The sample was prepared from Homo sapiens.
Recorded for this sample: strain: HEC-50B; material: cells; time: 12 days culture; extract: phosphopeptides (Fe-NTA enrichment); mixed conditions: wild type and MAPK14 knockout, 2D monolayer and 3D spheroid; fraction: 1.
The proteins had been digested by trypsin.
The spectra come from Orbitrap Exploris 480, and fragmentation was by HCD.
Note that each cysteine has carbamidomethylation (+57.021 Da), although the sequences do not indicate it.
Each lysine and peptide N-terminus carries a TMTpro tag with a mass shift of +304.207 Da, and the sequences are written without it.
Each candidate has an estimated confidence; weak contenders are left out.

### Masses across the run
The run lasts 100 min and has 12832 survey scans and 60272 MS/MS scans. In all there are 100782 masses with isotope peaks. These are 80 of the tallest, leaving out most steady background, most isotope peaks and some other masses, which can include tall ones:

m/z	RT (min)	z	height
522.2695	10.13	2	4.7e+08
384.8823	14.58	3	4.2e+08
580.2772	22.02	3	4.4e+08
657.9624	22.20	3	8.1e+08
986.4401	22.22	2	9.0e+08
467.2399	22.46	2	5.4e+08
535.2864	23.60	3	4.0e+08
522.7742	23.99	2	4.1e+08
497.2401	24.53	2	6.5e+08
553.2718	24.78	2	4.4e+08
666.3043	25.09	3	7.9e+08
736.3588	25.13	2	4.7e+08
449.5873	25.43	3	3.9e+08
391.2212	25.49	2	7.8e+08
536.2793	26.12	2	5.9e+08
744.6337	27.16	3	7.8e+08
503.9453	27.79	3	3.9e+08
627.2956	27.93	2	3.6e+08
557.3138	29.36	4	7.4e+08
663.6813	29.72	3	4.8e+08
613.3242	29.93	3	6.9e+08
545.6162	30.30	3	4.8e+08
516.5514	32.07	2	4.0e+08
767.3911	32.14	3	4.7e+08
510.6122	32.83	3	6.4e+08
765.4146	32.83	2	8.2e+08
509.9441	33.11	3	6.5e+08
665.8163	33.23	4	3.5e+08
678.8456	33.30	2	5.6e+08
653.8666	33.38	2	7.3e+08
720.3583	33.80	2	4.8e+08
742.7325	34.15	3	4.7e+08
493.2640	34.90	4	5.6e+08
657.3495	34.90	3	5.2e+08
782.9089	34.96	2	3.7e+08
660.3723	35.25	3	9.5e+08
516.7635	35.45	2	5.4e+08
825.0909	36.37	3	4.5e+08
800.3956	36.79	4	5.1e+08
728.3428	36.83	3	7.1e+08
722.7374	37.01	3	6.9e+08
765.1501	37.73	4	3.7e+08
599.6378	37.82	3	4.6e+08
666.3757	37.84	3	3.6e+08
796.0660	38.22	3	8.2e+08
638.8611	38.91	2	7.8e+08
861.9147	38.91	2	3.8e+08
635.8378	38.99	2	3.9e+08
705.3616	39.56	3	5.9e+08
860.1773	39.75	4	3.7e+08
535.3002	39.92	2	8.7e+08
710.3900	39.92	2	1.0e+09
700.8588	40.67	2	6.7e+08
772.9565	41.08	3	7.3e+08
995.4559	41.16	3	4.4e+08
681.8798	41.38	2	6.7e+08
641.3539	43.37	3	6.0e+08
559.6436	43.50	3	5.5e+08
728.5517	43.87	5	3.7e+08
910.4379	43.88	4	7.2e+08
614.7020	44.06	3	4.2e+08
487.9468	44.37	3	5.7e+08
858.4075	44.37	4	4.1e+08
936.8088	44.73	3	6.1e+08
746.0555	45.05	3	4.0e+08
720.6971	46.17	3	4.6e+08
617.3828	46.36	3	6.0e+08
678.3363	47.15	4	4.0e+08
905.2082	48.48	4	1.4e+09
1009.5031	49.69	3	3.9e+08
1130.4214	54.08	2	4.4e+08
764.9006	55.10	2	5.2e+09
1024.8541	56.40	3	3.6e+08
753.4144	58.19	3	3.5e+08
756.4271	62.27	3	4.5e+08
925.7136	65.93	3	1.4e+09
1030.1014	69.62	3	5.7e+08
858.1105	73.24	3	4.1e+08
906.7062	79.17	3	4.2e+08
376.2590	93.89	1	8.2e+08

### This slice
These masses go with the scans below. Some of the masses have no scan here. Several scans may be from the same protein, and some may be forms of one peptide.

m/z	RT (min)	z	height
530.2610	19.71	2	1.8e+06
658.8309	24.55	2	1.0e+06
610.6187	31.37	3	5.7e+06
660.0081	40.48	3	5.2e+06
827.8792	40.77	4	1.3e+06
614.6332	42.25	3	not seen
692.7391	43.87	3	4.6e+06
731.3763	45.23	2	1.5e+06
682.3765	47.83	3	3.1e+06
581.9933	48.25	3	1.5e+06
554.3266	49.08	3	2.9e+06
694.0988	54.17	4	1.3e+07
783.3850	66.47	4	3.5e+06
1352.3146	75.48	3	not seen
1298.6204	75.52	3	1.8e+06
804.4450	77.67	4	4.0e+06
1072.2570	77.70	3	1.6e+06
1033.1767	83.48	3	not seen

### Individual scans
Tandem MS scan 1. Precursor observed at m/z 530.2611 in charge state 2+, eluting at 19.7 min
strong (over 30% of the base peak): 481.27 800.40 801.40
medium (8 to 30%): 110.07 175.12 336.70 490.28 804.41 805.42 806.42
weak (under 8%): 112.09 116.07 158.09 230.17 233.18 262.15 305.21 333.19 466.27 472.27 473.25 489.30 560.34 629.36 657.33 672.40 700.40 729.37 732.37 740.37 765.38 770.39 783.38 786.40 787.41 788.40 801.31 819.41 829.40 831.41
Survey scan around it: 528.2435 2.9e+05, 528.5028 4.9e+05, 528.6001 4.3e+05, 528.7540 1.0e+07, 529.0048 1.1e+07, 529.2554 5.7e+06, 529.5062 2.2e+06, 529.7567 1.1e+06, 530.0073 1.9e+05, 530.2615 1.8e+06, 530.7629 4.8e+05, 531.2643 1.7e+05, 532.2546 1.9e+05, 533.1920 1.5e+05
Peak labels:
  175.12 y1
  262.15 y2
  333.19 y3
  489.30 b2
  560.34 b3
  158.09 y1-NH3
  473.25 y5-H3PO4
  629.36 b4-H3PO4
  700.40 b5-H3PO4
  481.27 precursor-H3PO4²⁺
  112.09 R-NH3 immonium
  305.21 tag ion
Possible sequences: {"PSAS[Phospho]ASR": "moderate, 80%", "none of these": "very low, 20%"}

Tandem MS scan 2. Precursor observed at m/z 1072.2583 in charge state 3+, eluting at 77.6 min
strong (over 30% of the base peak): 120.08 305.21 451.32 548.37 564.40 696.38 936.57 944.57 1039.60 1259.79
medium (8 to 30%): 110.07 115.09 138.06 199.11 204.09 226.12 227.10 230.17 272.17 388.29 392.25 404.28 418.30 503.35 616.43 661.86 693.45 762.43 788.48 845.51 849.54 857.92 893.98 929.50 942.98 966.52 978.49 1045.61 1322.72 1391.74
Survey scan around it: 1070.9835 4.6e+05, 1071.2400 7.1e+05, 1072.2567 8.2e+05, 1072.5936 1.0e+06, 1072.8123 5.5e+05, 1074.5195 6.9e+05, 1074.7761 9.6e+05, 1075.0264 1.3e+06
Peak labels:
  451.32 y1
  564.40 y2
  693.45 y3
  849.54 y5
  936.57 y6
  1259.79 y9
  392.25 b1
  1322.72 b10
  661.86 b10²⁺
  857.92 b14²⁺
  942.98 b16²⁺
  978.49 b17²⁺
  845.51 b6-H2O
  1391.74 b11-H3PO4
  696.38 b11-H3PO4²⁺
  893.98 b16-H3PO4²⁺
  929.50 b17-H3PO4²⁺
  1039.60 precursor-H3PO4³⁺
  226.12 internal PGA
  305.21 tag ion
Possible sequences: {"SLSLASTSRDS[Phospho]PGAVAAPLISGVEIK": "high, 85%", "none of these": "very low, 15%"}

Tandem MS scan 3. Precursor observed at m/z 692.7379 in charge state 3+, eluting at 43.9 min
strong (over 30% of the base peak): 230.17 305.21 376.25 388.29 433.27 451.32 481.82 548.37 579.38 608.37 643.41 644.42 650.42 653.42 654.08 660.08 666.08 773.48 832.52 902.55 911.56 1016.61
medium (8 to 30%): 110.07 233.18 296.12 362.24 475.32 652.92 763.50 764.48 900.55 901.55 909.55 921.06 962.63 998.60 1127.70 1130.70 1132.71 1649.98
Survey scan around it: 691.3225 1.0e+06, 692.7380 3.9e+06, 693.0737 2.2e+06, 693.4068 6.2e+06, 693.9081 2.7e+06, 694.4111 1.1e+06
Peak labels:
  451.32 y1
  579.38 y2
  650.42 y3
  763.50 y4
  362.24 b1
  433.27 b2
  962.63 b4
  481.82 b4²⁺
  832.52 y5-H3PO4
  1016.61 y7-H3PO4
  773.48 y9-H3PO4²⁺
  608.37 b7-H3PO4²⁺
  660.08 precursor-H3PO4³⁺
  305.21 tag ion
Possible sequences: {"GAPKPSS[Phospho]LAQK": "high, 85%", "GAPKPS[Phospho]SLAQK": "very low, 15%"}
These differ only in where the modification sits.

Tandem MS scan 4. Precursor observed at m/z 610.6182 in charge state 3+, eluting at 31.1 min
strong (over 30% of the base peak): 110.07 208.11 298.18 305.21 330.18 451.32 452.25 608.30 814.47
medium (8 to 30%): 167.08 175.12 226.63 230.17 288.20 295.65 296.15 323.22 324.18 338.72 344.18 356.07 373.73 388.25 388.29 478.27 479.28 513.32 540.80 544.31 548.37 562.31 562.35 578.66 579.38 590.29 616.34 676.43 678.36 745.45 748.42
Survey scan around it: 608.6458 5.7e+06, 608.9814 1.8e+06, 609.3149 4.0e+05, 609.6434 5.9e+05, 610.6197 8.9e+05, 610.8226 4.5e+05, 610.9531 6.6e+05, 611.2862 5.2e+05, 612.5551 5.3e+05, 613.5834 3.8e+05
Peak labels:
  451.32 y1
  579.38 y2
  676.43 y3
  338.72 y3²⁺
  452.25 b1
  562.35 y2-NH3
  745.45 y4-H3PO4
  608.30 b3-H3PO4
  305.21 tag ion
Possible sequences: {"M[Oxidation]SS[Phospho]PPSS[Phospho]PQK": "moderate, 80%", "M[Oxidation]S[Phospho]SPPSS[Phospho]PQK": "very low, 5%", "M[Oxidation]SS[Phospho]PPS[Phospho]SPQK": "very low, 5%"}
These differ only in where the modification sits.

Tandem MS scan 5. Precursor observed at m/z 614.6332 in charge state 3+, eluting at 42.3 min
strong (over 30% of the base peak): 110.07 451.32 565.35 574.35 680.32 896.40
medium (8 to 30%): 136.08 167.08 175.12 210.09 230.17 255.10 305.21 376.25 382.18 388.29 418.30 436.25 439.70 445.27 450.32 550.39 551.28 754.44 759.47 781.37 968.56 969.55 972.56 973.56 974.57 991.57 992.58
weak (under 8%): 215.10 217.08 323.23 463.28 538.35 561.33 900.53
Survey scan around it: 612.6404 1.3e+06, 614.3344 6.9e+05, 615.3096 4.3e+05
Peak labels:
  451.32 y1
  550.39 y2
  436.25 b1
  551.28 b2
  680.32 b3
  781.37 b4
  896.40 b5
  305.21 tag ion
Possible sequences: {"MDETDASS[Phospho]AVK": "low, 50%", "MDETDAS[Phospho]SAVK": "low, 45%"}
These differ only in where the modification sits.

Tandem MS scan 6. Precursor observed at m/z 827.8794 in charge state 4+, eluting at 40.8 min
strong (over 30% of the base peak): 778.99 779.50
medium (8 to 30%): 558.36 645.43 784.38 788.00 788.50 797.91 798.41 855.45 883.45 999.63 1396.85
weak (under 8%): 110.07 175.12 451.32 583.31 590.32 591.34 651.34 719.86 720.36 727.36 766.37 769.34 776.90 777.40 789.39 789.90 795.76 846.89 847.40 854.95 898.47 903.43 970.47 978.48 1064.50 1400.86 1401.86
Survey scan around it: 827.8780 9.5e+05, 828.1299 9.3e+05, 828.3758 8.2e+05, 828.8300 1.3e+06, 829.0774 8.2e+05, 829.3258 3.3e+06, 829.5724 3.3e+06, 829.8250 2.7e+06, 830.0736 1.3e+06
Peak labels:
  175.12 y1
  846.89 y16²⁺
  903.43 y17²⁺
  583.31 b2
  727.36 b4
  784.38 b5
  883.45 b6
  970.47 b7
  590.32 y11-H3PO4²⁺
  719.86 y14-H3PO4²⁺
  797.91 y16-H3PO4²⁺
  766.37 b5-H2O
  855.45 a6
  720.36 y14-H3PO4²⁺ 13C
  798.41 y16-H3PO4²⁺ 13C
  847.40 y16²⁺ 13C
Possible sequences: {"YDSGGVSNGDCSLGVSGDEARAS[Phospho]PTRGPR": "moderate, 70%", "YDSGGVSNGDCSLGVSGDEARASPT[Phospho]RGPR": "very low, 15%", "none of these": "very low, 15%"}
These differ only in where the modification sits.

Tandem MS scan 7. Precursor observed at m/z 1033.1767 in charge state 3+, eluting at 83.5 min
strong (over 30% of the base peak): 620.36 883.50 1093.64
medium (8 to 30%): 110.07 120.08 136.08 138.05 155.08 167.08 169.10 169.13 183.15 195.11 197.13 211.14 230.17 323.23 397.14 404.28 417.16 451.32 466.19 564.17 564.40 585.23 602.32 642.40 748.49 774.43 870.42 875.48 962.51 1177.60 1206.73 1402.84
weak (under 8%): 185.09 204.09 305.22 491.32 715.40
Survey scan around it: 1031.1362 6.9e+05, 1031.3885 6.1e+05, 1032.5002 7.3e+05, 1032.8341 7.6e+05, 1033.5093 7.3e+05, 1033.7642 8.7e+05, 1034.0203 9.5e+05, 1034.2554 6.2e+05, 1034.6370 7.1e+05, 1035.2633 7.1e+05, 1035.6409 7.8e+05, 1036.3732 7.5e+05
Peak labels: none
Possible sequences: no reliable match

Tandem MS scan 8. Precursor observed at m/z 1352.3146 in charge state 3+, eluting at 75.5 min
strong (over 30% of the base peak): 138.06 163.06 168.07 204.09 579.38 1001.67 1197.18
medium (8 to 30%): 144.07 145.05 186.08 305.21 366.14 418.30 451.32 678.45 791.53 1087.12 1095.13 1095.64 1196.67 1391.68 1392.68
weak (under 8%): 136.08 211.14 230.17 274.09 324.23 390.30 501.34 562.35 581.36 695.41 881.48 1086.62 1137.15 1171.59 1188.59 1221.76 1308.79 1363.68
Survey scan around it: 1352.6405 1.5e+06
Peak labels:
  451.32 y1
  579.38 y2
  678.45 y3
  791.53 y4
  1001.67 y6
  501.34 y6²⁺
  1221.76 y8
  1308.79 y9
  418.30 b1
  581.36 b2
  695.41 b3
  881.48 b4
  1188.59 b7
  562.35 y2-NH3
  1171.59 b7-NH3
  390.30 a1
  138.06 ox HexNAc fragment
  144.07 ox HexNAc fragment
  168.07 ox HexNAc-2H2O
  186.08 ox HexNAc-H2O
  204.09 ox HexNAc
  366.14 ox HexHexNAc
  1095.13 Y0²⁺
  1196.67 Y1²⁺
  211.14 internal PL
  324.23 internal PLL
  136.08 Y immonium
  305.21 tag ion
  1095.64 Y0²⁺ 13C
  1197.18 Y1²⁺ 13C
Possible sequences: {"IYNWSGYPLLVQK, glycosylated (about 1865 Da of glycan, composition uncertain), taking the precursor as the M+1 isotope peak": "high, 90%"}

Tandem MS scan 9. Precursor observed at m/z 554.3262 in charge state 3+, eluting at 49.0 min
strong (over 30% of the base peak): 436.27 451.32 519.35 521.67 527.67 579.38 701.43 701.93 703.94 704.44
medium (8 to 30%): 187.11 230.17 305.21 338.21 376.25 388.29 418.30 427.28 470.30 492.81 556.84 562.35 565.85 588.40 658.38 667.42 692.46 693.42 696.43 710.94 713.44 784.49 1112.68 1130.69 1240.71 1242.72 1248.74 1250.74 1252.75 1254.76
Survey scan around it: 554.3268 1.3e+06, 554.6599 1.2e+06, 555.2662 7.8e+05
Peak labels:
  451.32 y1
  579.38 y2
  692.46 y3
  338.21 b3²⁺
  562.35 y2-NH3
  658.38 b3-NH3
  436.27 b5-H3PO4²⁺
  492.81 b6-H3PO4²⁺
  1112.68 b7-H3PO4
  556.84 b7-H3PO4²⁺
  521.67 precursor-H3PO4³⁺
  305.21 tag ion
Possible sequences: {"VRDLT[Phospho]IQK": "moderate, 80%", "none of these": "very low, 20%"}

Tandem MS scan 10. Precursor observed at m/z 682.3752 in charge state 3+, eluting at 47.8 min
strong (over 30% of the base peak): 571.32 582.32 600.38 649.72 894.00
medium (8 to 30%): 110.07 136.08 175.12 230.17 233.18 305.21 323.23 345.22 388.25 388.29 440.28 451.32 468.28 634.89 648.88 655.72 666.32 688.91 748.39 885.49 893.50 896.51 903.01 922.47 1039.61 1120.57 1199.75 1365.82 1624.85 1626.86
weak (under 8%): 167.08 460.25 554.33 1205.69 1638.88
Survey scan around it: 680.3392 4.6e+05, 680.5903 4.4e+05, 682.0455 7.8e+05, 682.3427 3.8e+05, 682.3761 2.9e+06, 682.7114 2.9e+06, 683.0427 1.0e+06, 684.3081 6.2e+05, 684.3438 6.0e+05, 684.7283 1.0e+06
Peak labels:
  175.12 y1
  345.22 y3
  571.32 y5
  1199.75 y8
  600.38 y8²⁺
  468.28 b1
  582.32 b2
  634.89 y9-H3PO4²⁺
  1365.82 y10-H3PO4
  748.39 b4-H3PO4
  688.91 b7-H3PO4²⁺
  440.28 a1
  554.33 a2
  649.72 precursor-H3PO4³⁺
  136.08 Y immonium
  305.21 tag ion
Possible sequences: {"YNPS[Phospho]PVKPEGLR": "very high, 99%"}

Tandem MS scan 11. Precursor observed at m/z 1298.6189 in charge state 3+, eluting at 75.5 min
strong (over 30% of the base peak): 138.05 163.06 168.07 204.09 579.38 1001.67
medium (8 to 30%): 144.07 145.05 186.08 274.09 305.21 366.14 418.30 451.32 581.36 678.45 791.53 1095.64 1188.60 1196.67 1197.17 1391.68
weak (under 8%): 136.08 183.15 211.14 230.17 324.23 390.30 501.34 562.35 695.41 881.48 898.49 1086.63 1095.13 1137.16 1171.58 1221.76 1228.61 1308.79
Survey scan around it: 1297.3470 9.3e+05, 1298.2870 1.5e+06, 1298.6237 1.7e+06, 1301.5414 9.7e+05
Peak labels:
  451.32 y1
  579.38 y2
  678.45 y3
  791.53 y4
  1001.67 y6
  501.34 y6²⁺
  1221.76 y8
  1308.79 y9
  418.30 b1
  581.36 b2
  695.41 b3
  881.48 b4
  1188.60 b7
  562.35 y2-NH3
  1171.58 b7-NH3
  390.30 a1
  138.05 ox HexNAc fragment
  144.07 ox HexNAc fragment
  168.07 ox HexNAc-2H2O
  186.08 ox HexNAc-H2O
  204.09 ox HexNAc
  366.14 ox HexHexNAc
  1095.13 Y0²⁺
  1196.67 Y1²⁺
  183.15 internal PL-CO
  211.14 internal PL
  324.23 internal PLL
  136.08 Y immonium
  305.21 tag ion
  1197.17 Y1²⁺ 13C
Possible sequences: {"IYNWSGYPLLVQK, glycosylated (about 1703 Da of glycan, composition uncertain), taking the precursor as the M+2 isotope peak": "high, 90%"}

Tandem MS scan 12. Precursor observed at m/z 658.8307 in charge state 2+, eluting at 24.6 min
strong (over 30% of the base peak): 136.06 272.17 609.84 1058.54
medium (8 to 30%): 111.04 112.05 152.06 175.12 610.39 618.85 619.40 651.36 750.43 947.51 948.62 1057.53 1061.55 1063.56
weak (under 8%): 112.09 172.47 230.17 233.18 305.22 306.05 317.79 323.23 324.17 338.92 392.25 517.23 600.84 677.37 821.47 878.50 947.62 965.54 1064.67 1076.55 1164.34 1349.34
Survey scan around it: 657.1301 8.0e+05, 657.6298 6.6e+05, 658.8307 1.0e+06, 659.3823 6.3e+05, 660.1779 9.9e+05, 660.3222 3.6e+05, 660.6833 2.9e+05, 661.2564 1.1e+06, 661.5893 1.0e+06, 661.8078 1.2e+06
Peak labels:
  175.12 y1
  272.17 y2
  392.25 b1
  651.36 b4
  750.43 b5
  821.47 b6
  947.51 b8-H3PO4
  609.84 precursor-H3PO4²⁺
  112.09 R-NH3 immonium
  305.22 tag ion
Possible sequences: {"SSTAVAGS[Phospho]PR": "very high, 99%"}

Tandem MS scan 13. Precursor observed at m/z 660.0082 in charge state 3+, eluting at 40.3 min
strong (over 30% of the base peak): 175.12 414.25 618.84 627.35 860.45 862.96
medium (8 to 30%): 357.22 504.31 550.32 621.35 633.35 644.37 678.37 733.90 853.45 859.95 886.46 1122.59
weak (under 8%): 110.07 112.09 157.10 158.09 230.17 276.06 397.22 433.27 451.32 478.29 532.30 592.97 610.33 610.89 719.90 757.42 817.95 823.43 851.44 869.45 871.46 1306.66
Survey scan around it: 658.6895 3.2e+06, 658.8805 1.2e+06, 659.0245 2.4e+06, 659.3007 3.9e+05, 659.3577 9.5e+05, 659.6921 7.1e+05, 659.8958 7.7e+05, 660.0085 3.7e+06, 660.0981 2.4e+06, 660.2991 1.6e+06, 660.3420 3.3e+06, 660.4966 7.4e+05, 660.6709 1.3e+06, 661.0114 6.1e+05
Peak labels:
  175.12 y1
  414.25 y4
  757.42 y7
  886.46 y8
  618.84 y11²⁺
  433.27 b2
  504.31 b3
  158.09 y1-NH3
  397.22 y4-NH3
  1122.59 y10-NH3
  610.33 y11-NH3²⁺
  644.37 b5-H3PO4
  733.90 b12-H3PO4²⁺
  817.95 b14-H3PO4²⁺
  627.35 precursor-H3PO4³⁺
  112.09 R-NH3 immonium
Possible sequences: {"GAAAS[Phospho]PPRELTEPAAR": "very high, 99%"}

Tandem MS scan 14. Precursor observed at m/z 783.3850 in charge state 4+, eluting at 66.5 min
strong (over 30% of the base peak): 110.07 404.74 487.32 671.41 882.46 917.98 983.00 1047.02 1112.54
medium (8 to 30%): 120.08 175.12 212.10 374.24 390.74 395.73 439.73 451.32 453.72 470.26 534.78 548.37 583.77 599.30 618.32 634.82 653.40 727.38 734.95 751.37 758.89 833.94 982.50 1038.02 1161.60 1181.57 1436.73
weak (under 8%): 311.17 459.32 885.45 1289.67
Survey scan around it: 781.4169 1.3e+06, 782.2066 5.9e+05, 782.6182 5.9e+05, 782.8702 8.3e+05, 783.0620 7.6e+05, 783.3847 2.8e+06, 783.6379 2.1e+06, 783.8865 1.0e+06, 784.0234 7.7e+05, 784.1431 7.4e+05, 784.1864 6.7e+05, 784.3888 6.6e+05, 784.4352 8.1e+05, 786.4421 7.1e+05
Peak labels:
  175.12 y1
  618.32 y6
  727.38 y12²⁺
  833.94 y14²⁺
  882.46 y15²⁺
  917.98 y16²⁺
  982.50 y17²⁺
  1047.02 y18²⁺
  1112.54 y19²⁺
  453.72 b5²⁺
  583.77 b7²⁺
  885.45 y8-NH3
  1161.60 y10-NH3
  1289.67 y11-NH3
  1436.73 y12-NH3
  1038.02 y18-H2O²⁺
  487.32 b2-H3PO4
  671.41 b4-H3PO4
  751.37 b4-H2O
  404.74 b5-H3PO4²⁺
  470.26 b6-H3PO4²⁺
  534.78 b7-H3PO4²⁺
  599.30 b8-H3PO4²⁺
  634.82 b9-H3PO4²⁺
  212.10 internal PN
  311.17 internal PNV
  110.07 H immonium
  120.08 F immonium
  983.00 y17²⁺ 13C
Possible sequences: {"S[Phospho]LPSHMEEAPNVFQLYQRPTSASR with an M+1 precursor": "high, 90%"}

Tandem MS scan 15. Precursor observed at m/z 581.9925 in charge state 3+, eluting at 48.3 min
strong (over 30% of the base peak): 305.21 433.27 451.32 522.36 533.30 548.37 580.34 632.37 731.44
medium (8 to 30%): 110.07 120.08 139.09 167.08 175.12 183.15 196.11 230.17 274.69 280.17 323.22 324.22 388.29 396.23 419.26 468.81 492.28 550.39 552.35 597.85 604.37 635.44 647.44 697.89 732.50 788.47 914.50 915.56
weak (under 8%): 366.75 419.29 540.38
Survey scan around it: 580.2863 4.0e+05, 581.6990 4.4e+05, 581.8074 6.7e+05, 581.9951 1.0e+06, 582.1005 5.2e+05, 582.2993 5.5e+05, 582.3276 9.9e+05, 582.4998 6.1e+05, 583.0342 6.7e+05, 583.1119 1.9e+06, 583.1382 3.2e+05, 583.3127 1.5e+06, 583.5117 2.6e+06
Peak labels:
  451.32 y1
  522.36 y2
  635.44 y3
  732.50 y4
  366.75 y4²⁺
  419.26 b1
  533.30 b2
  632.37 b3
  731.44 b4
  788.47 b5
  915.56 y7-H3PO4
  914.50 b7-H3PO4
  604.37 a3
  305.21 tag ion
Possible sequences: {"NNVVGGS[Phospho]PLAK": "very high, 99%"}

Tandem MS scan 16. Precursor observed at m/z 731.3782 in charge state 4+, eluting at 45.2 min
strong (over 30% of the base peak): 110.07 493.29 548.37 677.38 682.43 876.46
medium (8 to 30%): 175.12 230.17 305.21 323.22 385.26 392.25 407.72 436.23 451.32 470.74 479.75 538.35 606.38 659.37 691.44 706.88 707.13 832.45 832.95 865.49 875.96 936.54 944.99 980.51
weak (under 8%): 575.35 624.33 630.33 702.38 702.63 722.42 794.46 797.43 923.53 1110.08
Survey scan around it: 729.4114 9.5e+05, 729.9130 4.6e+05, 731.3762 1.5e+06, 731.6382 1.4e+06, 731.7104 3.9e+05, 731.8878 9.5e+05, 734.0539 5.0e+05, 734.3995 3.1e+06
Peak labels:
  175.12 y1
  385.26 y3
  392.25 b1
  493.29 b2
  606.38 b3
  794.46 b5
  865.49 b6
  936.54 b7
  923.53 y9-H3PO4
  832.45 y16-H3PO4²⁺
  875.96 y17-H3PO4²⁺
  706.88 b12-H2O²⁺
  110.07 H immonium
  305.21 tag ion
  832.95 y16-H3PO4²⁺ 13C
  876.46 y17-H3PO4²⁺ 13C
Possible sequences: {"STISTAAHSAAQAQDRPTATVS[Phospho]PLR with an M+1 precursor": "moderate, 75%", "STISTAAHSAAQAQDRPTAT[Phospho]VSPLR with an M+1 precursor": "very low, 5%", "STISTAAHSAAQAQDRPT[Phospho]ATVSPLR with an M+1 precursor": "very low, 5%"}
These differ only in where the modification sits.

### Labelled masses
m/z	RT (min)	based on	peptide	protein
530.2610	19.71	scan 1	PSAS[Phospho]ASR (uncertain)	DARS1 (or a close relative), if the peptide is right
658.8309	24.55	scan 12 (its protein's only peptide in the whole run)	SSTAVAGS[Phospho]PR	ASCC2 (rests on one peptide)
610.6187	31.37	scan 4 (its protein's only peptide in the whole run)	M[Oxidation]SS[Phospho]PPSS[Phospho]PQK (site uncertain)	FNDC3A (rests on one peptide)
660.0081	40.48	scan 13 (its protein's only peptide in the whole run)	GAAAS[Phospho]PPRELTEPAAR	DONSON (rests on one peptide)
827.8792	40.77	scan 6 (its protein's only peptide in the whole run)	YDSGGVSNGDCSLGVSGDEARAS[Phospho]PTRGPR (site uncertain)	PLCL2 (rests on one peptide)
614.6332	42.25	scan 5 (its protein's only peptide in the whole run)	MDETDASS[Phospho]AVK (site uncertain)	TARDBP (rests on one peptide)
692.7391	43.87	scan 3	GAPKPSS[Phospho]LAQK (site uncertain)	VPS13D
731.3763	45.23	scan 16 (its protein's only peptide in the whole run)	STISTAAHSAAQAQDRPTATVS[Phospho]PLR with an M+1 precursor (site uncertain)	SH3RF3 (rests on one peptide)
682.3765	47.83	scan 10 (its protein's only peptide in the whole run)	YNPS[Phospho]PVKPEGLR	SETDB1 (rests on one peptide)
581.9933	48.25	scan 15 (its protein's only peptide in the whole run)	NNVVGGS[Phospho]PLAK	SH3RF3 (rests on one peptide)
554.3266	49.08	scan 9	VRDLT[Phospho]IQK (uncertain)	DARS1, if the peptide is right
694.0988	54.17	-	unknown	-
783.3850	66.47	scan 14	S[Phospho]LPSHMEEAPNVFQLYQRPTSASR with an M+1 precursor	VPS13D
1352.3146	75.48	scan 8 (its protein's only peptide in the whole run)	IYNWSGYPLLVQK, glycosylated (about 1865 Da of glycan, composition uncertain), taking the precursor as the M+1 isotope peak	PLBD1 (rests on one peptide)
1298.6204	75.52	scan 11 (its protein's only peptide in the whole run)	IYNWSGYPLLVQK plus an N-glycan near 1703 Da; its composition is open, taking the precursor as the M+2 isotope peak	PLBD1 (rests on one peptide)
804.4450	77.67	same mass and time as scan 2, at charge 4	SLSLASTSRDS[Phospho]PGAVAAPLISGVEIK	VPS13D
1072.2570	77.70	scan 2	SLSLASTSRDS[Phospho]PGAVAAPLISGVEIK	VPS13D
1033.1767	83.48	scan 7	unknown	-

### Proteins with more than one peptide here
- Scans 2, 3 and 14: 3 peptides of Intermembrane lipid transfer protein VPS13D (VPS13D, Q5THJ4). These scans cover residues 1693-1703, 1724-1747 and 2682-2707 of its 4388 residues.
- Scans 15 and 16: 2 peptides of E3 ubiquitin-protein ligase SH3RF3 (SH3RF3, Q8TEJ3). These scans cover residues 536-546 and 605-629 of its 882 residues.